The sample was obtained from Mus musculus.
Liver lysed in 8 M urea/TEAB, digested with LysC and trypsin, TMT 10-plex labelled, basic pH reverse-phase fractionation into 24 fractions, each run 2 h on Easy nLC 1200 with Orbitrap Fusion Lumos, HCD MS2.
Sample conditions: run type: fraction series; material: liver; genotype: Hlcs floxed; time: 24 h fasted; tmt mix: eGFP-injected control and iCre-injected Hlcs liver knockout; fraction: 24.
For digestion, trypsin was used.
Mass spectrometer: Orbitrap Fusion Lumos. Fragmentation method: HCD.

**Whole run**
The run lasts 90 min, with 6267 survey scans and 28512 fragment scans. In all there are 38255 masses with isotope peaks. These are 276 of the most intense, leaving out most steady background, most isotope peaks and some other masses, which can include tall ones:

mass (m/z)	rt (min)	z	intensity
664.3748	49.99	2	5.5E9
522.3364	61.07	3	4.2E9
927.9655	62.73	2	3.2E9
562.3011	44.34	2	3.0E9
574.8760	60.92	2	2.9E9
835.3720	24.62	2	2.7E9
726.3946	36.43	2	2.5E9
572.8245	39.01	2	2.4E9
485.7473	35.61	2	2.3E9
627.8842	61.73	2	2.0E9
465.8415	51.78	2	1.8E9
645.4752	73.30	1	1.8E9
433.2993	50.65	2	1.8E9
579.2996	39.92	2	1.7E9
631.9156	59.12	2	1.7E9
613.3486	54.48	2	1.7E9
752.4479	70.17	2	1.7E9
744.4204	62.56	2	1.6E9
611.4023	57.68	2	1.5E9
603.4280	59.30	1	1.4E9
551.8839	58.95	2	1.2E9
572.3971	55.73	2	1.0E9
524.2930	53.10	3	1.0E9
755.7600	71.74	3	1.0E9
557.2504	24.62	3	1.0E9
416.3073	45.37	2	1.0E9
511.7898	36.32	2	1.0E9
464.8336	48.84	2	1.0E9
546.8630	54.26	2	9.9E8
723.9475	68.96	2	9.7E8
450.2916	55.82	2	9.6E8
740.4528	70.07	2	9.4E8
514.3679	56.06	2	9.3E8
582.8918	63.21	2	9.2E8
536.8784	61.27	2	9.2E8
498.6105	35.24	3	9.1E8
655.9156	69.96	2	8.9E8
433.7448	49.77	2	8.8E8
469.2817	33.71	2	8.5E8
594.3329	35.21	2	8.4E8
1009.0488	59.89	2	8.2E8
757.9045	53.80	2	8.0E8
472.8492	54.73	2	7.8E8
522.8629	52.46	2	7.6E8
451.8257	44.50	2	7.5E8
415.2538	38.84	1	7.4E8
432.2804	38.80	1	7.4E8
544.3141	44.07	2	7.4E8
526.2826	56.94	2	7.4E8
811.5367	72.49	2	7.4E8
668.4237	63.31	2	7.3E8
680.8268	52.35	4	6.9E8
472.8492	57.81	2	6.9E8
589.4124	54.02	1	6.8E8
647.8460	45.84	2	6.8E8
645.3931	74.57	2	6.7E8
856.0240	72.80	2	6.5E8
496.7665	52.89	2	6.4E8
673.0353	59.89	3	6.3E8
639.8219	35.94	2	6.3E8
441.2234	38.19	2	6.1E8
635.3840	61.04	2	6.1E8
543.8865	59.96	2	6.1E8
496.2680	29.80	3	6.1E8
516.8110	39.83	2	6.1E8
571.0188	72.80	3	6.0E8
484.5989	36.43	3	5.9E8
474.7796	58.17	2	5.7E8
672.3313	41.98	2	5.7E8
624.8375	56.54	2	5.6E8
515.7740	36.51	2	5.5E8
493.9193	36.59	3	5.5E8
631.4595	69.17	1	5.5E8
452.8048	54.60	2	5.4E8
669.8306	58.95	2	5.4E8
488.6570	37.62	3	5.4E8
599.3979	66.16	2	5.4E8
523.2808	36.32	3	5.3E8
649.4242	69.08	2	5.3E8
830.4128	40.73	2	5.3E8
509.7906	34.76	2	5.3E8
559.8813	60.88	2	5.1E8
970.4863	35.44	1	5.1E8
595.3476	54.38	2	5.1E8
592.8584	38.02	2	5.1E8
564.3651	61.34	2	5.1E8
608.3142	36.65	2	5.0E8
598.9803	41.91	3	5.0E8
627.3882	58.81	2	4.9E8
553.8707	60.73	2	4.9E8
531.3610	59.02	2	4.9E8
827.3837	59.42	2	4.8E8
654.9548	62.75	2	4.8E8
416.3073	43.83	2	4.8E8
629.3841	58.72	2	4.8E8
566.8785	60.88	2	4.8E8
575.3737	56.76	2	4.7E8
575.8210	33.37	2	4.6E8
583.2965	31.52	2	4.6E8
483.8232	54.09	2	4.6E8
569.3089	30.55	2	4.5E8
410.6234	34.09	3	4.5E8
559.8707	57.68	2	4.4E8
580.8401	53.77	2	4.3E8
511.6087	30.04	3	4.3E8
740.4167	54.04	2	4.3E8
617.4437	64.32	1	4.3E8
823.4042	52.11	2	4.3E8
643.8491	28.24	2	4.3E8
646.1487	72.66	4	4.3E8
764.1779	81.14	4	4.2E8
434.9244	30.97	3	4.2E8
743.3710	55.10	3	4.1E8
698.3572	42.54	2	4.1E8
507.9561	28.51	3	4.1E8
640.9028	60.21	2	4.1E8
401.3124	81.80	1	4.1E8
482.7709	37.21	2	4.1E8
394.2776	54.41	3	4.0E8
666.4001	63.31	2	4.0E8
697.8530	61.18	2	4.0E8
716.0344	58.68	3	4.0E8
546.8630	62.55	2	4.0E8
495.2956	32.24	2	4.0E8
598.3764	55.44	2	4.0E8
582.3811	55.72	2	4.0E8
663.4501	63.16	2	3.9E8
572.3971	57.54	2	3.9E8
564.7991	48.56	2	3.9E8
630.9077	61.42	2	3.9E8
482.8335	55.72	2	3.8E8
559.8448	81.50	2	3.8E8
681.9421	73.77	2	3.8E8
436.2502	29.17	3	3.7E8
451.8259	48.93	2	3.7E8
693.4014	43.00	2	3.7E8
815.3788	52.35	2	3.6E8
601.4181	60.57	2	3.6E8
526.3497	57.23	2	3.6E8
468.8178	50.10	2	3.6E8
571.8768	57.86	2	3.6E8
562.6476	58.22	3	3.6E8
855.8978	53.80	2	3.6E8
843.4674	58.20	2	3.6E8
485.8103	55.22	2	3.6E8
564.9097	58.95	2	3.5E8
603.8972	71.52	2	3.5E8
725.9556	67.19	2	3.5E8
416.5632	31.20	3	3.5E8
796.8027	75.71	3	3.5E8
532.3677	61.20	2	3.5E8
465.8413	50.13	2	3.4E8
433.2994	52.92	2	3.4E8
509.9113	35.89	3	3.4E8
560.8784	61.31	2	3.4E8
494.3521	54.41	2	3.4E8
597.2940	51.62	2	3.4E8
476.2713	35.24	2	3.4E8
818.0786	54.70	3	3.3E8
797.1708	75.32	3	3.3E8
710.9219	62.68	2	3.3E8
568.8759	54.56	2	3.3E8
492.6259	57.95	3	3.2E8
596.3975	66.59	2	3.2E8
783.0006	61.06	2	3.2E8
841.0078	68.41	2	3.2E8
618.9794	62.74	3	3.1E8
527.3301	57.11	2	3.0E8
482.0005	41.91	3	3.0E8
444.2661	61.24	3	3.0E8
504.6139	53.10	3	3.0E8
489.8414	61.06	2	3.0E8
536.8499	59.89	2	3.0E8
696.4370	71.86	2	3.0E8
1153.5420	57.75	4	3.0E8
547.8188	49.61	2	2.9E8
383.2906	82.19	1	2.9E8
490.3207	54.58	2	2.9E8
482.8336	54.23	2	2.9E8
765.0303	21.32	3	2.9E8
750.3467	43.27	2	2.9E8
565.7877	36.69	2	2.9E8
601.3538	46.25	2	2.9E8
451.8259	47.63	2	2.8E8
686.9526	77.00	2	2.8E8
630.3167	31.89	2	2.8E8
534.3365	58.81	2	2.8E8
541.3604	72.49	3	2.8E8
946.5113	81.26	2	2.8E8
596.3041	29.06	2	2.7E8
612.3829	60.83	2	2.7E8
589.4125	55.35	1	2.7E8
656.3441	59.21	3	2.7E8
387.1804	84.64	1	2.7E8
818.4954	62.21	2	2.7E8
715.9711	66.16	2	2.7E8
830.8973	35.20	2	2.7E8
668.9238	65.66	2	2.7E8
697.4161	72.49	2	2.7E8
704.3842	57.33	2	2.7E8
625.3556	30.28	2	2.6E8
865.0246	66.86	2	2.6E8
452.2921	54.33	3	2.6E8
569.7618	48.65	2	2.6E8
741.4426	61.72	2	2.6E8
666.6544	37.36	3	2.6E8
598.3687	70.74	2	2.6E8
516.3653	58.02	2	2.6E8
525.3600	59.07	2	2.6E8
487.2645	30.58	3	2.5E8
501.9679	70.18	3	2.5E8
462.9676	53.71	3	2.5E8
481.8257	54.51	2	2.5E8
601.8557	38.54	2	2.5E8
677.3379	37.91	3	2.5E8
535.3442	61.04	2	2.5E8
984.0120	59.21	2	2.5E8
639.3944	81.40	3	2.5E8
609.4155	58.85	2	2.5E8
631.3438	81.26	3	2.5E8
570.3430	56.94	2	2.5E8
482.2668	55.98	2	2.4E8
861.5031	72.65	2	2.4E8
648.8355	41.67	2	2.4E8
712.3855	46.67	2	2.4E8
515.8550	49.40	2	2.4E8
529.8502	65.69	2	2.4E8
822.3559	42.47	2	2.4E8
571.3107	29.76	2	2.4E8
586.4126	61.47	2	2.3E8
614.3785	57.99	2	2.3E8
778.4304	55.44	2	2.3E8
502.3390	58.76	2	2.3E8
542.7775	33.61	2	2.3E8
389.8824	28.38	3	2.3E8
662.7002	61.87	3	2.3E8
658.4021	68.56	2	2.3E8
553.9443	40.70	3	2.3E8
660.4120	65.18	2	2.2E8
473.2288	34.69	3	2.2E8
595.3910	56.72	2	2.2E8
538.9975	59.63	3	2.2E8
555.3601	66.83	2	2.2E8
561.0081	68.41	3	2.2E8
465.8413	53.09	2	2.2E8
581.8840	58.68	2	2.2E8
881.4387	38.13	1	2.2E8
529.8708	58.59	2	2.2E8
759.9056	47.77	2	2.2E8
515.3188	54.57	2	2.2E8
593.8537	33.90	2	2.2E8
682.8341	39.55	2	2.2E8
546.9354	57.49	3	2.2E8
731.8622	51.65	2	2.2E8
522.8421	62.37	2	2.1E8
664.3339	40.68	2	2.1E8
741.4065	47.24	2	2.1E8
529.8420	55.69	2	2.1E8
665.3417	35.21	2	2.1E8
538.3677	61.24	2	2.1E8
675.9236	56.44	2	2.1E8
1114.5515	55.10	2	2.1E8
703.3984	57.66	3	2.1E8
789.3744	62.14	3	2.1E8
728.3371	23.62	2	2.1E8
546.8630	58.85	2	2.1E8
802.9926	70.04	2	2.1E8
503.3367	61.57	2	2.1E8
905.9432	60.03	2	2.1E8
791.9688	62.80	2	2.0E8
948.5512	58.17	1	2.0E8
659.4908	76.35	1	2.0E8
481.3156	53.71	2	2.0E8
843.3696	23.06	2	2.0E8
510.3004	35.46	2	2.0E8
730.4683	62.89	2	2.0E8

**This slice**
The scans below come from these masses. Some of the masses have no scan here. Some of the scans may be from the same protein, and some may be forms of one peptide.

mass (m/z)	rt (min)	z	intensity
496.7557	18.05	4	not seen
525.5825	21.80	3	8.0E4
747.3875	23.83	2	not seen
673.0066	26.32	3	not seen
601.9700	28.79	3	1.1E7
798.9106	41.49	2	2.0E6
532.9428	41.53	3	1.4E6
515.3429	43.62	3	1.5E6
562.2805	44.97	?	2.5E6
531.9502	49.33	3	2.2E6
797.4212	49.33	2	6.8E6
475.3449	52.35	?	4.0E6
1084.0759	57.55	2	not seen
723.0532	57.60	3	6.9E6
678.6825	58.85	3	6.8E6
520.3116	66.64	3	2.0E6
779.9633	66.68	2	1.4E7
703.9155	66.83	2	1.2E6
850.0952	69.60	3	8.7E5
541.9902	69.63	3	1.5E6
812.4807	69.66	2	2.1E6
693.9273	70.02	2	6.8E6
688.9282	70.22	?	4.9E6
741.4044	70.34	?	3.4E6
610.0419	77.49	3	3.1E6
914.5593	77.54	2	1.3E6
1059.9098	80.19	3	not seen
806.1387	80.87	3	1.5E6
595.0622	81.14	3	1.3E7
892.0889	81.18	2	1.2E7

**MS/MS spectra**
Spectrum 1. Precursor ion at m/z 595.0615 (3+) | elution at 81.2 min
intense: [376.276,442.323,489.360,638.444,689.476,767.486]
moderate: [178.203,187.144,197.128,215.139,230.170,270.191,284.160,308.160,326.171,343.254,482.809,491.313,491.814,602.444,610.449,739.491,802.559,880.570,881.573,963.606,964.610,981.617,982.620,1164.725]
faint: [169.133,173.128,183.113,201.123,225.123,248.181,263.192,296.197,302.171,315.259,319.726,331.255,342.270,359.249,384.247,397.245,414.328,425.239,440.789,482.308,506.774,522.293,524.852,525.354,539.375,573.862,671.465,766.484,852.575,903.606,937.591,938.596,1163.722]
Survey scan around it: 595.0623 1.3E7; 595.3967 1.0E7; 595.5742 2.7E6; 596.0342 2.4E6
Top candidate: [TMT6plex]-IVPVEITISLLK[TMT6plex]
How sure: almost certain
Source protein: UMP-CMP kinase (Cmpk1, Q9DBP5)
Fragment matches:
mz,ion
376.276,y1 +K[TMT6plex]
489.360,y2 +L
602.444,y3 +L
689.476,y4 +S
802.559,y5 +I
903.606,y6 +T
343.254,b1 +[TMT6plex]-I
442.323,b2 +V
539.375,b3 +P
638.444,b4 +V
767.486,b5 +E
880.570,b6 +I
981.617,b7 +T
359.249,y1-NH3
671.465,y4-H2O
963.606,b7-H2O
1163.722,b9-H2O
315.259,a1
414.328,a2
610.449,a4
739.491,a5
852.575,a6
169.133,internal-VP-CO
173.128,internal-IS-CO
183.113,internal-IS-H2O
187.144,internal-IT-CO
197.128,internal-VP
201.123,internal-IS
215.139,internal-IT
284.160,internal-TIS-H2O
296.197,internal-VPV
302.171,internal-TIS
308.160,internal-PVE-H2O
326.171,internal-PVE
425.239,internal-VPVE
230.170,intact tag
881.573,b6 M+1

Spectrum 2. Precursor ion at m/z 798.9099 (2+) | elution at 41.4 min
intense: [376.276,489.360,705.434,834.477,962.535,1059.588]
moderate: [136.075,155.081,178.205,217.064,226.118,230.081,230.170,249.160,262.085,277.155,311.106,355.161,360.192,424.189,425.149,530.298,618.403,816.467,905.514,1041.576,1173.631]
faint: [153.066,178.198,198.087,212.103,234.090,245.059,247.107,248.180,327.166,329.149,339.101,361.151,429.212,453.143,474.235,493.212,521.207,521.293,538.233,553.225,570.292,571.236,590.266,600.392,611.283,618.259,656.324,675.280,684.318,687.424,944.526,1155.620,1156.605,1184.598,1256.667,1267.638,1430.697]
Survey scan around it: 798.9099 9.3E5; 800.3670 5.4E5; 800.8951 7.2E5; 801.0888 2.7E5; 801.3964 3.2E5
Top candidate: LYM[Oxidation]NPGAESELK[TMT6plex]
How sure: almost certain
Source protein: Intermembrane lipid transfer protein VPS13C (Vps13c, Q8BX70)
Fragment matches:
mz,ion
376.276,y1 +K[TMT6plex]
489.360,y2 +L
618.403,y3 +E
705.434,y4 +S
834.477,y5 +E
905.514,y6 +A
962.535,y7 +G
1059.588,y8 +P
530.298,y8++
1173.631,y9 +N
277.155,b2 +LY
424.189,b3 +M[Oxidation]
538.233,b4 +N
600.392,y3-H2O
687.424,y4-H2O
816.467,y5-H2O
944.526,y7-H2O
1041.576,y8-H2O
521.293,y8-H2O++
1155.620,y9-H2O
1156.605,y9-NH3
1256.667,y10-CH4SO
360.192,b3-CH4SO
474.235,b4-CH4SO
521.207,b4-NH3
618.259,b5-NH3
675.280,b6-NH3
249.160,a2
155.081,internal-PG
212.103,internal-NP
226.118,internal-PGA
234.090,internal-M[Oxidation]N-CO
262.085,internal-M[Oxidation]N
311.106,internal-YM[Oxidation]
355.161,internal-PGAE
425.149,internal-YM[Oxidation]N
571.236,internal-PGAESE
136.075,imm(Y)
230.170,intact tag

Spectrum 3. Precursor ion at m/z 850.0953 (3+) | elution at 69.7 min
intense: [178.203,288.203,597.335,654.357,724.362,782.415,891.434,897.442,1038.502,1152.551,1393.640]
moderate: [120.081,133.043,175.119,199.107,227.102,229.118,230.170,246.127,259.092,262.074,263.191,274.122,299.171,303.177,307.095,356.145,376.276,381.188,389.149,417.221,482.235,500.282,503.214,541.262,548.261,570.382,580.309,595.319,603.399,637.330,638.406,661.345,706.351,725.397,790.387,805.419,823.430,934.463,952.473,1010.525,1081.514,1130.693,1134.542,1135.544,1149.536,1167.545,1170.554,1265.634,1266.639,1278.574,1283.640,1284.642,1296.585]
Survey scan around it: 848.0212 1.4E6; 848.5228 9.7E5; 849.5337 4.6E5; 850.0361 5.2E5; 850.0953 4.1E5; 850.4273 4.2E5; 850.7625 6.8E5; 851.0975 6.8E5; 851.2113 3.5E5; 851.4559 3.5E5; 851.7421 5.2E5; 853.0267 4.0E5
Top candidate: SVGHTLEVEEALLC[Carbamidomethyl]LDGAGPPDLR
How sure: almost certain
Source protein: Thymidine phosphorylase (Tymp, Q99N42)
Fragment matches:
mz,ion
175.119,y1 +R
288.203,y2 +L
500.282,y4 +PD
597.335,y5 +P
299.171,y5++
654.357,y6 +G
725.397,y7 +A
782.415,y8 +G
897.442,y9 +D
1010.525,y10 +L
1170.554,y11 +C[Carbamidomethyl]
1283.640,y12 +L
381.188,b4
482.235,b5 +T
595.319,b6 +L
724.362,b7 +E
823.430,b8 +V
952.473,b9 +E
1081.514,b10 +E
541.262,b10++
1152.551,b11 +A
1265.634,b12 +L
580.309,y5-NH3
637.330,y6-NH3
790.387,y15-NH3++
706.351,b7-H2O
805.419,b8-H2O
934.463,b9-H2O
1134.542,b11-H2O
229.118,internal-EV
246.127,internal-LC[Carbamidomethyl]-CO
259.092,internal-EE
274.122,internal-LC[Carbamidomethyl]
389.149,internal-C[Carbamidomethyl]LD
133.043,imm(C(cam))
1266.639,b12 M+1
1284.642,y12 M+1

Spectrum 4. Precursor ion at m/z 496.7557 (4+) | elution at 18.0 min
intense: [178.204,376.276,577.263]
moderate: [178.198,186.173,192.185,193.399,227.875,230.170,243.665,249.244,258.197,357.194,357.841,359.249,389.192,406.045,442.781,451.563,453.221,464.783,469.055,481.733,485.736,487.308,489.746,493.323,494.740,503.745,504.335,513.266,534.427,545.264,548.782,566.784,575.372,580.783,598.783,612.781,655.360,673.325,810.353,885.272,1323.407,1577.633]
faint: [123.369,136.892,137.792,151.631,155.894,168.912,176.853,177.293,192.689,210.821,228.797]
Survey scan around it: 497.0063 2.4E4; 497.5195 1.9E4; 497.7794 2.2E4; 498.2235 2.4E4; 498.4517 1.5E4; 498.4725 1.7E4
Top candidate: [TMT6plex]-REM[Oxidation]DQTM[Oxidation]AANAQK[TMT6plex]
How sure: almost certain
Source protein: UMP-CMP kinase (Cmpk1, Q9DBP5)
Fragment matches:
mz,ion
376.276,y1 +K[TMT6plex]
504.335,y2 +Q
575.372,y3 +A
389.192,b4++
453.221,b5++ +Q
503.745,b6++ +T
577.263,b7++ +M[Oxidation]
612.781,b8++ +A
359.249,y1-NH3
487.308,y2-NH3
494.740,b6-H2O++
230.170,intact tag

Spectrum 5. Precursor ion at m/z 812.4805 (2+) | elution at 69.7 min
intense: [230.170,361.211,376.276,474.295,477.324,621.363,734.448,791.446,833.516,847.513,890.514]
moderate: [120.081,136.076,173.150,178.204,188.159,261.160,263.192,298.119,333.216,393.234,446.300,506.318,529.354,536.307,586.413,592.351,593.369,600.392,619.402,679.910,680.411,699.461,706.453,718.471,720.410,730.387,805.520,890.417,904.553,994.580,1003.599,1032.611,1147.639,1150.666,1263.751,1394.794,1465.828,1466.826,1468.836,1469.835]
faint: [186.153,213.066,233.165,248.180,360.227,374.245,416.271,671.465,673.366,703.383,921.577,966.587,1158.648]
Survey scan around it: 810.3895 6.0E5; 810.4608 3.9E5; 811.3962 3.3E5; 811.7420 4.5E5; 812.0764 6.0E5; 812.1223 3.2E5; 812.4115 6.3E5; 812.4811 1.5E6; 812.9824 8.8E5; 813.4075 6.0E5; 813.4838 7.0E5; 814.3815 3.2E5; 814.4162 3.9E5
Top candidate: [TMT6plex]-MLFLVAQDTK[TMT6plex]
How sure: almost certain
Source protein: Immunity-related GTPase family M protein 1 (Irgm1, Q60766)
Fragment matches:
mz,ion
376.276,y1 +K[TMT6plex]
477.324,y2 +T
592.351,y3 +D
720.410,y4 +Q
791.446,y5 +A
890.514,y6 +V
1003.599,y7 +L
1150.666,y8 +F
1263.751,y9 +L
361.211,b1 +[TMT6plex]-M
474.295,b2 +L
621.363,b3 +F
734.448,b4 +L
833.516,b5 +V
904.553,b6 +A
1032.611,b7 +Q
1147.639,b8 +D
703.383,y4-NH3
333.216,a1
446.300,a2
593.369,a3
706.453,a4
805.520,a5
233.165,internal-LF-CO
261.160,internal-LF
360.227,internal-FLV
374.245,internal-LFL
120.081,imm(F)
230.170,intact tag

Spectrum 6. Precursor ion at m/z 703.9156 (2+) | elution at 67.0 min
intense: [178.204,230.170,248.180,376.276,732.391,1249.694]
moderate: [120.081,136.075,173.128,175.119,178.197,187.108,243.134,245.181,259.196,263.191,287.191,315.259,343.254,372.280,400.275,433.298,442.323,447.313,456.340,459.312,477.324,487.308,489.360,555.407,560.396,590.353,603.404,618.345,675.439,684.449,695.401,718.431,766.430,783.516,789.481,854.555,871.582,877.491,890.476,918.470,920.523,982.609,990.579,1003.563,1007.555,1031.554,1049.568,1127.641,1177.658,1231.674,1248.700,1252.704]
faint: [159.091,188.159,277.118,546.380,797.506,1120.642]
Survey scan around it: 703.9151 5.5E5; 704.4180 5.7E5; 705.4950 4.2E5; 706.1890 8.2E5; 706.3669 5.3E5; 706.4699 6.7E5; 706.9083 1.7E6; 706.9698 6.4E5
Top candidate: [TMT6plex]-GLSMNWLK[TMT6plex]
How sure: almost certain
Source protein: Mitochondrial coenzyme A transporter SLC25A42 (Slc25a42, Q8R0Y8)
Fragment matches:
mz,ion
376.276,y1 +K[TMT6plex]
489.360,y2 +L
675.439,y3 +W
789.481,y4 +N
920.523,y5 +M
1007.555,y6 +S
1120.642,y7 +L
287.191,b1 +[TMT6plex]-G
400.275,b2 +L
487.308,b3 +S
618.345,b4 +M
732.391,b5 +N
918.470,b6 +W
1031.554,b7 +L
259.196,a1
372.280,a2
459.312,a3
590.353,a4
890.476,a6
1003.563,a7
695.401,parent-NH3++
159.091,imm(W)
230.170,intact tag

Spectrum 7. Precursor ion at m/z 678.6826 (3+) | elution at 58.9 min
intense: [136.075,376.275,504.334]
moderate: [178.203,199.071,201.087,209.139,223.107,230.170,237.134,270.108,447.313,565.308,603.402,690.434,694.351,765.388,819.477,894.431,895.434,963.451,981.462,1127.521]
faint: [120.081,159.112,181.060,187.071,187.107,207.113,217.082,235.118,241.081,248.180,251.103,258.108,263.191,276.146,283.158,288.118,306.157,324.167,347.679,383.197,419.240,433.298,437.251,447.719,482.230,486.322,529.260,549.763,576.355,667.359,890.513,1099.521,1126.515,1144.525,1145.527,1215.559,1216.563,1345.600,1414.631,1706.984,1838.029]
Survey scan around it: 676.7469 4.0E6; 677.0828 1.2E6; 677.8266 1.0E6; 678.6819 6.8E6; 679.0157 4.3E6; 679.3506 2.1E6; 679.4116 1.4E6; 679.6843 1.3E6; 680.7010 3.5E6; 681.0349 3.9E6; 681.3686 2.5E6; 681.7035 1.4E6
Top candidate: HVSIQEAESYAESVGAK[TMT6plex]
How sure: almost certain
Source protein: Ras-related protein Rab-21 (Rab21, P35282)
Fragment matches:
mz,ion
376.275,y1 +K[TMT6plex]
447.313,y2 +A
504.334,y3 +G
603.402,y4 +V
690.434,y5 +S
819.477,y6 +E
890.513,y7 +A
237.134,b2 +HV
324.167,b3 +S
437.251,b4 +I
565.308,b5 +Q
283.158,b5++
694.351,b6 +E
347.679,b6++
765.388,b7 +A
383.197,b7++
894.431,b8 +E
447.719,b8++
981.462,b9 +S
1144.525,b10 +Y
1215.559,b11 +A
486.322,y3-H2O
306.157,b3-H2O
419.240,b4-H2O
963.451,b9-H2O
482.230,b9-H2O++
1126.515,b10-H2O
209.139,a2
159.112,internal-VS-CO
187.107,internal-VS
199.071,internal-ES-H2O
201.087,internal-EA
217.082,internal-ES
223.107,internal-SY-CO
251.103,internal-SY
258.108,internal-QE
270.108,internal-AES-H2O
288.118,internal-AES
136.075,imm(Y)
230.170,intact tag
1145.527,b10 M+1

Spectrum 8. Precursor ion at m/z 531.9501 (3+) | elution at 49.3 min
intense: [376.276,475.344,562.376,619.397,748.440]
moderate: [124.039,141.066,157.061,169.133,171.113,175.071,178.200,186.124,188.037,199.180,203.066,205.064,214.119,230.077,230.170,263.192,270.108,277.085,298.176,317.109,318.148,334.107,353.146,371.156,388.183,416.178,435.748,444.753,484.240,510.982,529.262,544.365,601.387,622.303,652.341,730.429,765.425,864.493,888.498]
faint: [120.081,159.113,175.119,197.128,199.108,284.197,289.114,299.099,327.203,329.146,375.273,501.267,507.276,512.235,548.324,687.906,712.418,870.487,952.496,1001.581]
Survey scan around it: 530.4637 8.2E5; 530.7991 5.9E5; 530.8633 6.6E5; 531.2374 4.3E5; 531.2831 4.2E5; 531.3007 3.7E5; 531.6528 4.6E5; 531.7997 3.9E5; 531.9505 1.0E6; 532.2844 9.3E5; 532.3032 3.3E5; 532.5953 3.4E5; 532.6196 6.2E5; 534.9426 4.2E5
Top candidate: SDNVLLGM[Oxidation]EGSVK[TMT6plex]
How sure: almost certain
Source protein: Serine/threonine-protein kinase PAK 2 (Pak2, Q8CIN4)
Fragment matches:
mz,ion
376.276,y1 +K[TMT6plex]
475.344,y2 +V
562.376,y3 +S
619.397,y4 +G
748.440,y5 +E
952.496,y7 +GM[Oxidation]
203.066,b2 +SD
317.109,b3 +N
416.178,b4 +V
529.262,b5 +L
544.365,y3-H2O
601.387,y4-H2O
730.429,y5-H2O
888.498,y7-CH4SO
1001.581,y8-CH4SO
299.099,b3-H2O
512.235,b5-NH3
175.071,a2
289.114,a3
388.183,a4
501.267,a5
171.113,internal-LG
186.124,internal-NV-CO
205.064,internal-GM[Oxidation]
214.119,internal-NV
230.077,internal-DN
277.085,internal-M[Oxidation]E
284.197,internal-LLG
318.148,internal-LGM[Oxidation]
327.203,internal-NVL
329.146,internal-DNV
334.107,internal-GM[Oxidation]E
230.170,intact tag

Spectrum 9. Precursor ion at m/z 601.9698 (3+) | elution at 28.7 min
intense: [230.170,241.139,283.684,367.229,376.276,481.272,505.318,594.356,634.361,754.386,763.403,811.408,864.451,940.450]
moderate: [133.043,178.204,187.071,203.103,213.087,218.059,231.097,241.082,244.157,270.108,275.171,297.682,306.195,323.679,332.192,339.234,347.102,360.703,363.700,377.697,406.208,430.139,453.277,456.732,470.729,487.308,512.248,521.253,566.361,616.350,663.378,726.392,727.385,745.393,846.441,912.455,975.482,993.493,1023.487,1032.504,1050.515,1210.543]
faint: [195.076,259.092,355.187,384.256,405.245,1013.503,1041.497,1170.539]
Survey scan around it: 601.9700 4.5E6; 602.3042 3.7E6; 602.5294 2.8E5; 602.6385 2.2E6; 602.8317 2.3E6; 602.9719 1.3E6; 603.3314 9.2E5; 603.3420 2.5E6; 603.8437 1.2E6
Top candidate: [TMT6plex]-HNLC[Carbamidomethyl]GETEEEK[TMT6plex]
How sure: almost certain
Source protein: Glutathione S-transferase Mu 4 (Gstm4, Q8R5I6)
Fragment matches:
mz,ion
376.276,y1 +K[TMT6plex]
505.318,y2 +E
634.361,y3 +E
763.403,y4 +E
864.451,y5 +T
993.493,y6 +E
1050.515,y7 +G
1210.543,y8 +C[Carbamidomethyl]
367.229,b1 +[TMT6plex]-H
481.272,b2 +N
241.139,b2++
594.356,b3 +L
297.682,b3++
754.386,b4 +C[Carbamidomethyl]
377.697,b4++
811.408,b5 +G
406.208,b5++
940.450,b6 +E
470.729,b6++
1041.497,b7 +T
521.253,b7++
1170.539,b8 +E
487.308,y2-H2O
244.157,y2-H2O++
616.350,y3-H2O
745.393,y4-H2O
846.441,y5-H2O
975.482,y6-H2O
1032.504,y7-H2O
1023.487,b7-H2O
512.248,b7-H2O++
339.234,a1
453.277,a2
566.361,a3
726.392,a4
912.455,a6
1013.503,a7
187.071,internal-GE
203.103,internal-ET-CO
213.087,internal-ET-H2O
218.059,internal-C[Carbamidomethyl]G
231.097,internal-ET
241.082,internal-EE-H2O
259.092,internal-EE
347.102,internal-C[Carbamidomethyl]GE
133.043,imm(C(cam))
230.170,intact tag

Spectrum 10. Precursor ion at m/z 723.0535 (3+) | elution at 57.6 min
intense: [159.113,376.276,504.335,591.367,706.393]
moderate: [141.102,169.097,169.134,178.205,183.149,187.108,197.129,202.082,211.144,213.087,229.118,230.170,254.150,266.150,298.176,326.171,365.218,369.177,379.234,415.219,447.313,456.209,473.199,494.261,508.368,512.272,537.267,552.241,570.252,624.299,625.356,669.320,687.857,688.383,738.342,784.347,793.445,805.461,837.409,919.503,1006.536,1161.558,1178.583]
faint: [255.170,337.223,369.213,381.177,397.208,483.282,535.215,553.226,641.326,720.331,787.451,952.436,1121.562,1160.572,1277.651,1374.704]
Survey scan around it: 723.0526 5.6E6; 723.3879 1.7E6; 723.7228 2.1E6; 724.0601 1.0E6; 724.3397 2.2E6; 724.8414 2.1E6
Top candidate: SVIDPIPAPVGDSNVDSGAK[TMT6plex]
How sure: almost certain
Source protein: Serine/threonine-protein kinase PAK 2 (Pak2, Q8CIN4)
Fragment matches:
mz,ion
376.276,y1 +K[TMT6plex]
447.313,y2 +A
504.335,y3 +G
591.367,y4 +S
706.393,y5 +D
805.461,y6 +V
919.503,y7 +N
1006.536,y8 +S
1121.562,y9 +D
1178.583,y10 +G
1277.651,y11 +V
1374.704,y12 +P
687.857,y12++
187.108,b2 +SV
415.219,b4 +ID
512.272,b5 +P
625.356,b6 +I
793.445,b8 +PA
688.383,y5-H2O
787.451,y6-H2O
1160.572,y10-H2O
1161.558,y10-NH3
169.097,b2-H2O
397.208,b4-H2O
494.261,b5-H2O
159.113,a2
169.134,internal-PV-CO
183.149,internal-PI-CO
197.129,internal-PV
202.082,internal-SN
211.144,internal-PI
213.087,internal-DP
229.118,internal-ID
254.150,internal-PVG
266.150,internal-PAP
326.171,internal-IDP
365.218,internal-PAPV
369.177,internal-PVGD
379.234,internal-PIPA
456.209,internal-PVGDS
537.267,internal-PAPVGD
570.252,internal-PVGDSN
230.170,intact tag

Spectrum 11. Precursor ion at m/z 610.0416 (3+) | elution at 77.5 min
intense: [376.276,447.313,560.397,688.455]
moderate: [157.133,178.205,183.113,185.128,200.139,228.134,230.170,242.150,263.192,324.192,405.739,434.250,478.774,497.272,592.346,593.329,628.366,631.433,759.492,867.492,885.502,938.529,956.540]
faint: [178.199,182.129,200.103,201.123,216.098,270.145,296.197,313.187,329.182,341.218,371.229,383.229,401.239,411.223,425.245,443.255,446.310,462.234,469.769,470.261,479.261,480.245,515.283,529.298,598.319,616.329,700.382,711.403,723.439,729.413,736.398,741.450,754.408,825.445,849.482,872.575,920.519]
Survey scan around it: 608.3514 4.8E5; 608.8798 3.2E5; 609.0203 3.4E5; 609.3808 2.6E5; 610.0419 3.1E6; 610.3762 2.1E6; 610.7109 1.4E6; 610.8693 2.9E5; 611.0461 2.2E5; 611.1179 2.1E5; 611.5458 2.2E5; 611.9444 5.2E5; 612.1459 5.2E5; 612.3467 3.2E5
Top candidate: QVLSSLLSGALAGALAK[TMT6plex]
How sure: almost certain
Source protein: Mitochondrial coenzyme A transporter SLC25A42 (Slc25a42, Q8R0Y8)
Fragment matches:
mz,ion
376.276,y1 +K[TMT6plex]
447.313,y2 +A
560.397,y3 +L
631.433,y4 +A
688.455,y5 +G
759.492,y6 +A
872.575,y7 +L
228.134,b2 +QV
341.218,b3 +L
515.283,b5 +SS
628.366,b6 +L
741.450,b7 +L
885.502,b9 +SG
956.540,b10 +A
324.192,b3-NH3
411.223,b4-NH3
497.272,b5-H2O
723.439,b7-H2O
867.492,b9-H2O
938.529,b10-H2O
200.139,a2
157.133,internal-AL-CO
183.113,internal-LS-H2O
185.128,internal-AL
200.103,internal-AGA
201.123,internal-LS
216.098,internal-SGA
242.150,internal-GAL
313.187,internal-GALA
329.182,internal-LSGA
371.229,internal-LLSG
401.239,internal-LSSL
230.170,intact tag

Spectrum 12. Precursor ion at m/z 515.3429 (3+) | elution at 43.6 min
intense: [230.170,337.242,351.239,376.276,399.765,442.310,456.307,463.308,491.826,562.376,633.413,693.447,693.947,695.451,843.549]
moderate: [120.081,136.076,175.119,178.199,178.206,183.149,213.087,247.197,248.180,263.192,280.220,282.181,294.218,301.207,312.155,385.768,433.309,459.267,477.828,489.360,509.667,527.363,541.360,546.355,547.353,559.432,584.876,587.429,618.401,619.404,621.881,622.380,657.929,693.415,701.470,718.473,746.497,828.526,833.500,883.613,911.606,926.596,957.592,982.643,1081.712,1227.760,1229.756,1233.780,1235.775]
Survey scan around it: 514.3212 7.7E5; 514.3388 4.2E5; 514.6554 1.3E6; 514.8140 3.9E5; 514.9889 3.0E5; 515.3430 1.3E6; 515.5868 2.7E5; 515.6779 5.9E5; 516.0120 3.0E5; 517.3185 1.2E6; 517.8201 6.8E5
Top candidate: [TMT6plex]-K[TMT6plex]NPLAVSK[TMT6plex]
How sure: almost certain
Source protein: 2-Hydroxyacid oxidase 1 (Hao1, Q9WU19)
Fragment matches:
mz,ion
376.276,y1 +K[TMT6plex]
463.308,y2 +S
562.376,y3 +V
633.413,y4 +A
746.497,y5 +L
843.549,y6 +P
957.592,y7 +N
587.429,b1 +[TMT6plex]-K[TMT6plex]
294.218,b1++
701.470,b2 +N
351.239,b2++
399.765,b3++ +P
911.606,b4 +L
456.307,b4++
982.643,b5 +A
491.826,b5++
1081.712,b6 +V
541.360,b6++
584.876,b7++ +S
559.432,a1
883.613,a4
509.667,parent-NH3+++
282.181,internal-PLA
230.170,intact tag

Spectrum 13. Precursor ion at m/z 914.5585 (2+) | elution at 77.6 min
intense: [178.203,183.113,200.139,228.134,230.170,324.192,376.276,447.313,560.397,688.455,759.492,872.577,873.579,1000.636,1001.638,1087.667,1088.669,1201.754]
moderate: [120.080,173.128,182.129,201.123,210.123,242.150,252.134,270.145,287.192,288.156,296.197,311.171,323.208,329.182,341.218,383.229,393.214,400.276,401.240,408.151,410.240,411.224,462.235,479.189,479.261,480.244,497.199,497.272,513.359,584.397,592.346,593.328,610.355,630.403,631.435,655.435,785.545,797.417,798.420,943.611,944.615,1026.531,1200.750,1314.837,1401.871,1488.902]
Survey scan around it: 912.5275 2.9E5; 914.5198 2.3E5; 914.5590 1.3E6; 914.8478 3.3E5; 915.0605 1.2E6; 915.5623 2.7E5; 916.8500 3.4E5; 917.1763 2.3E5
Same neutral mass as scan 11, in a different charge state and at about the same time. The peaks in common include that scan's b3, y1, y2, y3, y4, y5, y6 and y7.
Top candidate: QVLSSLLSGALAGALAK[TMT6plex]
How sure: almost certain
Source protein: Mitochondrial coenzyme A transporter SLC25A42 (Slc25a42, Q8R0Y8)
Fragment matches:
mz,ion
376.276,y1 +K[TMT6plex]
447.313,y2 +A
560.397,y3 +L
631.435,y4 +A
688.455,y5 +G
759.492,y6 +A
872.577,y7 +L
943.611,y8 +A
1000.636,y9 +G
1087.667,y10 +S
1200.750,y11 +L
228.134,b2 +QV
341.218,b3 +L
210.123,b2-H2O
323.208,b3-H2O
324.192,b3-NH3
410.240,b4-H2O
411.224,b4-NH3
497.272,b5-H2O
610.355,b6-H2O
200.139,a2
173.128,internal-LS-CO
183.113,internal-LS-H2O
201.123,internal-LS
242.150,internal-GAL
270.145,internal-LSS-H2O
288.156,internal-LSS
329.182,internal-LSGA
401.240,internal-LSSL
230.170,intact tag
873.579,y7 M+1

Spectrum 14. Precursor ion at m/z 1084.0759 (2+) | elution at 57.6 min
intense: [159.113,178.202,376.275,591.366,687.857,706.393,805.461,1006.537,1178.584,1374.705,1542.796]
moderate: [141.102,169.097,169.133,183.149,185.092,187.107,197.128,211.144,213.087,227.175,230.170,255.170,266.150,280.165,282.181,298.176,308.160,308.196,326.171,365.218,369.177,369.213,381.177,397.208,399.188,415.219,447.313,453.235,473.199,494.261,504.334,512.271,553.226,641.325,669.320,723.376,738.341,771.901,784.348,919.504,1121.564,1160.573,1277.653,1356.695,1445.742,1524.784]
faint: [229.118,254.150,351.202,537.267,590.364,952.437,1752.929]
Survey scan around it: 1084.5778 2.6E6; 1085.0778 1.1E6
The same neutral mass as scan 10, at another charge and at about the same time. The peaks in common include that scan's y6, y7, y8, y9, y10, y11, y12 and y12++.
Top candidate: SVIDPIPAPVGDSNVDSGAK[TMT6plex]
How sure: almost certain
Source protein: Serine/threonine-protein kinase PAK 2 (Pak2, Q8CIN4)
Fragment matches:
mz,ion
376.275,y1 +K[TMT6plex]
447.313,y2 +A
504.334,y3 +G
591.366,y4 +S
706.393,y5 +D
805.461,y6 +V
919.504,y7 +N
1006.537,y8 +S
1121.564,y9 +D
1178.584,y10 +G
1277.653,y11 +V
1374.705,y12 +P
687.857,y12++
1445.742,y13 +A
723.376,y13++
1542.796,y14 +P
771.901,y14++
1752.929,y16 +PI
187.107,b2 +SV
415.219,b4 +ID
512.271,b5 +P
1160.573,y10-H2O
1356.695,y12-H2O
1524.784,y14-H2O
169.097,b2-H2O
282.181,b3-H2O
397.208,b4-H2O
494.261,b5-H2O
159.113,a2
169.133,internal-PV-CO
183.149,internal-PI-CO
185.092,internal-DP-CO
197.128,internal-PV
211.144,internal-PI
213.087,internal-DP
229.118,internal-ID
254.150,internal-PVG
266.150,internal-PAP
308.196,internal-PIP
326.171,internal-IDP
365.218,internal-PAPV
369.177,internal-PVGD
537.267,internal-PAPVGD
230.170,intact tag

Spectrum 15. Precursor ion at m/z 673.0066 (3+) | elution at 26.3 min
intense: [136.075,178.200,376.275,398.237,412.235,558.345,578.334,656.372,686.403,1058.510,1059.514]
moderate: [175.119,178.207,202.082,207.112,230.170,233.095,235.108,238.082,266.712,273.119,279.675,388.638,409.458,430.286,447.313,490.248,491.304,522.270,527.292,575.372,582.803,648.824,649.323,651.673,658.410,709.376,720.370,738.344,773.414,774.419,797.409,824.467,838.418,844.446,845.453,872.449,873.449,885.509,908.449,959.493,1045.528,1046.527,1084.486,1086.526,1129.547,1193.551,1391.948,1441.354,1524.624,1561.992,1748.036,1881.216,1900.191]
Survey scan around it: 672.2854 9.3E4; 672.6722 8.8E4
Top candidate: unknown

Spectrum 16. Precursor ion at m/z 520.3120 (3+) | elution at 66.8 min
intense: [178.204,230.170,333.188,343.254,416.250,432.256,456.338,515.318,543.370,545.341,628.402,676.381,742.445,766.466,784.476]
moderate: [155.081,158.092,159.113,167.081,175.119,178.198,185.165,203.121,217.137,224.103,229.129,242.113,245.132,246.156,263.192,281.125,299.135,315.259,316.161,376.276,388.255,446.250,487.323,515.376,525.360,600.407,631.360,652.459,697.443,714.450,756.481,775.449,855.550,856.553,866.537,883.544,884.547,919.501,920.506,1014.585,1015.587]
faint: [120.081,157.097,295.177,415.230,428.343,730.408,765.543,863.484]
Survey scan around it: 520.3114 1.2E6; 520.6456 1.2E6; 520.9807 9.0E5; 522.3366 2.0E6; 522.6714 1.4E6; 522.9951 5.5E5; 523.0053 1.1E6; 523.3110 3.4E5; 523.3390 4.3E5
Top candidate: [TMT6plex]-LLSPGSVMLVSAR
How sure: almost certain
Source protein: Sepiapterin reductase (Spr, Q64105)
Fragment matches:
mz,ion
175.119,y1 +R
246.156,y2 +A
333.188,y3 +S
432.256,y4 +V
545.341,y5 +L
676.381,y6 +M
775.449,y7 +V
919.501,y9 +GS
343.254,b1 +[TMT6plex]-L
456.338,b2 +L
543.370,b3 +S
697.443,b5 +PG
784.476,b6 +S
883.544,b7 +V
1014.585,b8 +M
158.092,y1-NH3
229.129,y2-NH3
316.161,y3-NH3
415.230,y4-NH3
525.360,b3-H2O
766.466,b6-H2O
315.259,a1
428.343,a2
515.376,a3
756.481,a6
855.550,a7
155.081,internal-PG
217.137,internal-ML-CO
224.103,internal-SPG-H2O
242.113,internal-SPG
245.132,internal-ML
230.170,intact tag
856.553,a7 M+1
884.547,b7 M+1
1015.587,b8 M+1

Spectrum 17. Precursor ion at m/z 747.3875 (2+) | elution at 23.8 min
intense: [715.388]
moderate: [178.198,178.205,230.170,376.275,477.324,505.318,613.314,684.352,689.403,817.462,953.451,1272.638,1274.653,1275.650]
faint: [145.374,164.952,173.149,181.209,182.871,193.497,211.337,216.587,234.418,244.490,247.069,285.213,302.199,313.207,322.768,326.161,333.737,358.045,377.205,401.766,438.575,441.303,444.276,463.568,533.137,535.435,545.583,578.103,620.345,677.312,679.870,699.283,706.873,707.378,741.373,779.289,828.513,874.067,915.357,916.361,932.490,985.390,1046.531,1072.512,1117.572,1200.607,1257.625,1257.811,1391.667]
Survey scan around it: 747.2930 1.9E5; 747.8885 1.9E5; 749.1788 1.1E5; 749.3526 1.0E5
Top candidate: [TMT6plex]-M[Oxidation]ANDAGPDTK[TMT6plex]
How sure: almost certain
Source protein: ATP-dependent RNA helicase DDX18 (Ddx18, Q8K363)
Fragment matches:
mz,ion
376.275,y1 +K[TMT6plex]
477.324,y2 +T
689.403,y4 +PD
817.462,y6 +AG
932.490,y7 +D
1046.531,y8 +N
1117.572,y9 +A
377.205,b1 +[TMT6plex]-M[Oxidation]
677.312,b4 +AND
613.314,b4-CH4SO
684.352,b5-CH4SO
741.373,b6-CH4SO
953.451,b8-CH4SO
715.388,parent-CH4SO++
230.170,intact tag

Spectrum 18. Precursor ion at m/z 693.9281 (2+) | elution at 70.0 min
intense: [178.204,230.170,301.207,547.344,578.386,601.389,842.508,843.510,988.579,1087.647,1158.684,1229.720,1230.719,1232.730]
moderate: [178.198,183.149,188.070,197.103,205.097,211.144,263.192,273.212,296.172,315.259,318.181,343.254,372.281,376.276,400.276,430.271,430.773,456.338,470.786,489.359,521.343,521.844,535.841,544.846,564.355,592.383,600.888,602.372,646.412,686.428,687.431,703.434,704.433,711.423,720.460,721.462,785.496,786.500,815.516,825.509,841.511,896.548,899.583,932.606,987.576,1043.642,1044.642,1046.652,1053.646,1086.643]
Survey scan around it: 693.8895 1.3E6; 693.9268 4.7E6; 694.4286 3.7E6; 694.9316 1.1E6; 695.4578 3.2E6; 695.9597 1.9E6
Top candidate: [TMT6plex]-AVFVGRPIIW
How sure: almost certain
Source protein: 2-Hydroxyacid oxidase 1 (Hao1, Q9WU19)
Fragment matches:
mz,ion
205.097,y1 +W
318.181,y2 +I
987.576,y8
1086.643,y9 +V
301.207,b1 +[TMT6plex]-A
400.276,b2 +V
547.344,b3 +F
646.412,b4 +V
703.434,b5 +G
430.271,b6++ +R
842.508,b6-NH3
273.212,a1
372.281,a2
230.170,intact tag

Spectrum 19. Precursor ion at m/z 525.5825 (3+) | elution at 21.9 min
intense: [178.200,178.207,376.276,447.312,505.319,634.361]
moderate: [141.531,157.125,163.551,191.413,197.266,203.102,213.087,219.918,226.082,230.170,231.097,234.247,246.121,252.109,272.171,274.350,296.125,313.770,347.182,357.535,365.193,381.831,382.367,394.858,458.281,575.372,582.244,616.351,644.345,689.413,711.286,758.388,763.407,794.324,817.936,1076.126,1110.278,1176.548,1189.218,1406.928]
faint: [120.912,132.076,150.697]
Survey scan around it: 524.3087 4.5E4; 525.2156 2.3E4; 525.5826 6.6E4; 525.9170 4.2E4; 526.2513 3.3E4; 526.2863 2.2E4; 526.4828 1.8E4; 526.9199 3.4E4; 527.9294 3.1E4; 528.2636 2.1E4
Against scan 9, this peptide measures about 229.16 Da lighter. The peaks in common include that scan's y1, y2, y3 and y4. Moved by the same mass: scan 9's b2 to 252.109, b3 to 365.193, b5 to 582.244, b6 to 711.286.
Top candidate: HNLC[Carbamidomethyl]GETEEEK[TMT6plex]
How sure: almost certain
Source protein: Glutathione S-transferase Mu 4 (Gstm4, Q8R5I6)
Fragment matches:
mz,ion
376.276,y1 +K[TMT6plex]
505.319,y2 +E
634.361,y3 +E
763.407,y4 +E
252.109,b2 +HN
365.193,b3 +L
582.244,b5 +C[Carbamidomethyl]G
711.286,b6 +E
616.351,y3-H2O
347.182,b3-H2O
794.324,b7-H2O
230.170,intact tag

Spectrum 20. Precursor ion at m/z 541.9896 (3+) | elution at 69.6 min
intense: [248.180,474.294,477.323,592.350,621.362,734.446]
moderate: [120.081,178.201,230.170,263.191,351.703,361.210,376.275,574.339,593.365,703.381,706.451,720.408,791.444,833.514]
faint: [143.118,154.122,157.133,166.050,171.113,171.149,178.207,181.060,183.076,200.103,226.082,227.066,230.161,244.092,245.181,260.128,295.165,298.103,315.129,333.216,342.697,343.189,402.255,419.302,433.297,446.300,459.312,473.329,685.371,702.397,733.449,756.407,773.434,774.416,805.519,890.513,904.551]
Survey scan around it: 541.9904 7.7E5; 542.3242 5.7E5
Same neutral mass as scan 5, at another charge and at about the same time. Shared peaks include that scan's b5, b6, y1, y2, y3, y4, y5 and y6.
Top candidate: [TMT6plex]-MLFLVAQDTK[TMT6plex]
How sure: almost certain
Source protein: Immunity-related GTPase family M protein 1 (Irgm1, Q60766)
Fragment matches:
mz,ion
376.275,y1 +K[TMT6plex]
477.323,y2 +T
592.350,y3 +D
720.408,y4 +Q
791.444,y5 +A
890.513,y6 +V
361.210,b1 +[TMT6plex]-M
474.294,b2 +L
621.362,b3 +F
734.446,b4 +L
833.514,b5 +V
904.551,b6 +A
459.312,y2-H2O
230.161,y2-H2O++
574.339,y3-H2O
702.397,y4-H2O
703.381,y4-NH3
351.703,y4-H2O++
773.434,y5-H2O
774.416,y5-NH3
333.216,a1
446.300,a2
593.365,a3
706.451,a4
805.519,a5
143.118,internal-VA-CO
171.113,internal-VA
200.103,internal-AQ
244.092,internal-QD
315.129,internal-AQD
120.081,imm(F)
230.170,intact tag

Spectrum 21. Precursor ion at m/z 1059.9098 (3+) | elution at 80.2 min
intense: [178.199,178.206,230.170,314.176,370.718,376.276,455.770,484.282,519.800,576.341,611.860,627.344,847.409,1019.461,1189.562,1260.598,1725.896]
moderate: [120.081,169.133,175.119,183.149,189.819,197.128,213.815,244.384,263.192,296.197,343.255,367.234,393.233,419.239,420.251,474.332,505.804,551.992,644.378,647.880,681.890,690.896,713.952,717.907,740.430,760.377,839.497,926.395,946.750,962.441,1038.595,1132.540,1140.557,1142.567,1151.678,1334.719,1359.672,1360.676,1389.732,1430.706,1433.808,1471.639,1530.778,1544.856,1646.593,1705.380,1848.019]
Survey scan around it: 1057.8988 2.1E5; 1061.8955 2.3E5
Top candidate: [TMT6plex]-YPHLVAGALAASAPVVAVAGLGDSYQFFR with an M+1 precursor
How sure: almost certain
Source protein: Dipeptidyl peptidase 2 (Dpp7, Q9ET22)
Fragment matches:
mz,ion
175.119,y1 +R
760.377,y5
847.409,y6 +S
962.441,y7 +D
1019.461,y8 +G
1132.540,y9 +L
1189.562,y10 +G
1260.598,y11 +A
1359.672,y12 +V
1430.706,y13 +A
1725.896,y16 +PVV
393.233,b1 +[TMT6plex]-Y
627.344,b3 +PH
314.176,b3++
740.430,b4 +L
370.718,b4++
839.497,b5 +V
420.251,b5++
455.770,b6++ +A
484.282,b7++ +G
1038.595,b8 +A
519.800,b8++
1151.678,b9 +L
576.341,b9++
611.860,b10++ +A
690.896,b12++ +AS
681.890,b12-H2O++
1433.808,b13-H2O
169.133,internal-PV-CO
197.128,internal-PV
296.197,internal-PVV
367.234,internal-APVV
120.081,imm(F)
230.170,intact tag
1360.676,y12 M+1

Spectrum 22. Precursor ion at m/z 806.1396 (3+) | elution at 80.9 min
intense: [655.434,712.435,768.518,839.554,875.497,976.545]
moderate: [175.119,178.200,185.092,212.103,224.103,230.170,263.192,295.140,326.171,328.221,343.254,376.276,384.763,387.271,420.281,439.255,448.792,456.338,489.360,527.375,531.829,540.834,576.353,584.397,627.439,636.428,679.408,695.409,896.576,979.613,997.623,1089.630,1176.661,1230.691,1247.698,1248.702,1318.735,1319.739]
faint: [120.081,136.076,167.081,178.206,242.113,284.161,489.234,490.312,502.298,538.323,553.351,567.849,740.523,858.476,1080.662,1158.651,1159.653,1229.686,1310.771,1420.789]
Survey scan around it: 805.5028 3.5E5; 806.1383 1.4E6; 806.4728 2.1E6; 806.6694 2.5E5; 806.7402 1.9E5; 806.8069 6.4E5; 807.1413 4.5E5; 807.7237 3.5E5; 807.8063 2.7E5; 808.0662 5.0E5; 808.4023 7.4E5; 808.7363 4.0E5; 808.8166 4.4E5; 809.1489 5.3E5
Top candidate: [TMT6plex]-LLAGALAGTTAASLTYPLDLVR
How sure: almost certain
Source protein: Mitochondrial coenzyme A transporter SLC25A42 (Slc25a42, Q8R0Y8)
Fragment matches:
mz,ion
175.119,y1 +R
387.271,y3 +LV
502.298,y4 +D
712.435,y6 +PL
875.497,y7 +Y
976.545,y8 +T
1089.630,y9 +L
1176.661,y10 +S
1247.698,y11 +A
1318.735,y12 +A
343.254,b1 +[TMT6plex]-L
456.338,b2 +L
527.375,b3 +A
584.397,b4 +G
655.434,b5 +A
768.518,b6 +L
839.554,b7 +A
896.576,b8 +G
997.623,b9 +T
695.409,y6-NH3
858.476,y7-NH3
1158.651,y10-H2O
1229.686,y11-H2O
979.613,b9-H2O
1080.662,b10-H2O
627.439,a5
740.523,a6
326.171,internal-PLD
439.255,internal-PLDL
489.234,internal-YPLD
538.323,internal-PLDLV
136.076,imm(Y)
230.170,intact tag
1159.653,y10-H2O M+1
1230.691,y11-H2O M+1
1248.702,y11 M+1
1319.739,y12 M+1

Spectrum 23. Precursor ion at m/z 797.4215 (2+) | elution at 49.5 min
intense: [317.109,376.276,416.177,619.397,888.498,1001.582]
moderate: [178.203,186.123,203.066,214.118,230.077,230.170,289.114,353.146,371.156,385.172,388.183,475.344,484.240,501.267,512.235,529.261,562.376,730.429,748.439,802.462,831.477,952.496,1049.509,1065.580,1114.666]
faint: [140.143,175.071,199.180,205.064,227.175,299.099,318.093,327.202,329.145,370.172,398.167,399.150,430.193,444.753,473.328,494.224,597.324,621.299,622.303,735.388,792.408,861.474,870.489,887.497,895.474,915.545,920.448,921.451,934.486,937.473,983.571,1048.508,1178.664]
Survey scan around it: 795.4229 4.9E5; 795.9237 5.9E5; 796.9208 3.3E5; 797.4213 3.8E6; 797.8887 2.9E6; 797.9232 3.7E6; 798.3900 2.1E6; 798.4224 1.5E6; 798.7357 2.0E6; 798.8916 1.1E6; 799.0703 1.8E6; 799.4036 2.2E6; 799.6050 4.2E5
Same neutral mass as scan 8, at another charge and at about the same time. The peaks in common include that scan's b4, b5, y1, y2, y3, y4, y5 and y7.
Top candidate: SDNVLLGM[Oxidation]EGSVK[TMT6plex]
How sure: almost certain
Source protein: Serine/threonine-protein kinase PAK 2 (Pak2, Q8CIN4)
Fragment matches:
mz,ion
376.276,y1 +K[TMT6plex]
475.344,y2 +V
562.376,y3 +S
619.397,y4 +G
748.439,y5 +E
895.474,y6 +M[Oxidation]
952.496,y7 +G
1065.580,y8 +L
1178.664,y9 +L
203.066,b2 +SD
317.109,b3 +N
416.177,b4 +V
529.261,b5 +L
730.429,y5-H2O
831.477,y6-CH4SO
888.498,y7-CH4SO
934.486,y7-H2O
1001.582,y8-CH4SO
1114.666,y9-CH4SO
299.099,b3-H2O
398.167,b4-H2O
399.150,b4-NH3
512.235,b5-NH3
175.071,a2
289.114,a3
388.183,a4
501.267,a5
186.123,internal-NV-CO
199.180,internal-LL-CO
205.064,internal-GM[Oxidation]
214.118,internal-NV
227.175,internal-LL
230.077,internal-DN
327.202,internal-NVL
329.145,internal-DNV
230.170,intact tag

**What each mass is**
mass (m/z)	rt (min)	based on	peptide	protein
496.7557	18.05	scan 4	[TMT6plex]-REM[Oxidation]DQTM[Oxidation]AANAQK[TMT6plex]	Cmpk1
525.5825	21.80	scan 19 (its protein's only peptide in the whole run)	HNLC[Carbamidomethyl]GETEEEK[TMT6plex]	Gstm4 (rests on one peptide)
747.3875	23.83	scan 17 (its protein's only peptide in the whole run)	[TMT6plex]-M[Oxidation]ANDAGPDTK[TMT6plex]	Ddx18 (rests on one peptide)
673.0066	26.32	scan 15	not assigned	-
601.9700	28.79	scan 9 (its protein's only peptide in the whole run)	[TMT6plex]-HNLC[Carbamidomethyl]GETEEEK[TMT6plex]	Gstm4 (rests on one peptide)
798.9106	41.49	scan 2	LYM[Oxidation]NPGAESELK[TMT6plex]	Vps13c
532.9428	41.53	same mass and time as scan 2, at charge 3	LYM[Oxidation]NPGAESELK[TMT6plex]	Vps13c
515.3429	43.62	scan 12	[TMT6plex]-K[TMT6plex]NPLAVSK[TMT6plex]	Hao1
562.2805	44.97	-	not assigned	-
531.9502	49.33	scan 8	SDNVLLGM[Oxidation]EGSVK[TMT6plex]	Pak2
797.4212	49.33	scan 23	SDNVLLGM[Oxidation]EGSVK[TMT6plex]	Pak2
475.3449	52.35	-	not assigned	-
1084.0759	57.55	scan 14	SVIDPIPAPVGDSNVDSGAK[TMT6plex]	Pak2
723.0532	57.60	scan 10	SVIDPIPAPVGDSNVDSGAK[TMT6plex]	Pak2
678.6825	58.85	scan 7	HVSIQEAESYAESVGAK[TMT6plex]	Rab21
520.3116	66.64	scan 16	[TMT6plex]-LLSPGSVMLVSAR	Spr
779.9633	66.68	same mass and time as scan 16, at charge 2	[TMT6plex]-LLSPGSVMLVSAR	Spr
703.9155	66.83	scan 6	[TMT6plex]-GLSMNWLK[TMT6plex]	Slc25a42
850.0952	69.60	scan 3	SVGHTLEVEEALLC[Carbamidomethyl]LDGAGPPDLR	Tymp
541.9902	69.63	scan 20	[TMT6plex]-MLFLVAQDTK[TMT6plex]	Irgm1
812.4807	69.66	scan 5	[TMT6plex]-MLFLVAQDTK[TMT6plex]	Irgm1
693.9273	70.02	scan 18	[TMT6plex]-AVFVGRPIIW	Hao1
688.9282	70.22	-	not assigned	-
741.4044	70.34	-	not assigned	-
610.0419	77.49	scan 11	QVLSSLLSGALAGALAK[TMT6plex]	Slc25a42
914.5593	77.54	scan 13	QVLSSLLSGALAGALAK[TMT6plex]	Slc25a42
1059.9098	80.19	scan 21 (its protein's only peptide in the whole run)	[TMT6plex]-YPHLVAGALAASAPVVAVAGLGDSYQFFR with an M+1 precursor	Dpp7 (rests on one peptide)
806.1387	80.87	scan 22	[TMT6plex]-LLAGALAGTTAASLTYPLDLVR	Slc25a42
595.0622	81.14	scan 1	[TMT6plex]-IVPVEITISLLK[TMT6plex]	Cmpk1
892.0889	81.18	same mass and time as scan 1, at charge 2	[TMT6plex]-IVPVEITISLLK[TMT6plex]	Cmpk1

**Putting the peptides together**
- Scans 1 and 4: 2 peptides of UMP-CMP kinase (Cmpk1, Q9DBP5). These scans cover residues 62-86 of its 196 residues.
- Scans 6, 11, 13 and 22: 3 peptides of Mitochondrial coenzyme A transporter SLC25A42 (Slc25a42, Q8R0Y8). These scans cover residues 32-48, 135-156 and 287-294 of its 318 residues.
- Scans 8, 10, 14 and 23: 2 peptides of Serine/threonine-protein kinase PAK 2 (Pak2, Q8CIN4). These scans cover residues 197-216 and 371-383 of its 524 residues.
- Scans 12 and 18: 2 peptides of 2-Hydroxyacid oxidase 1 (Hao1, Q9WU19). These scans cover residues 310-319 and 362-369 of its 370 residues.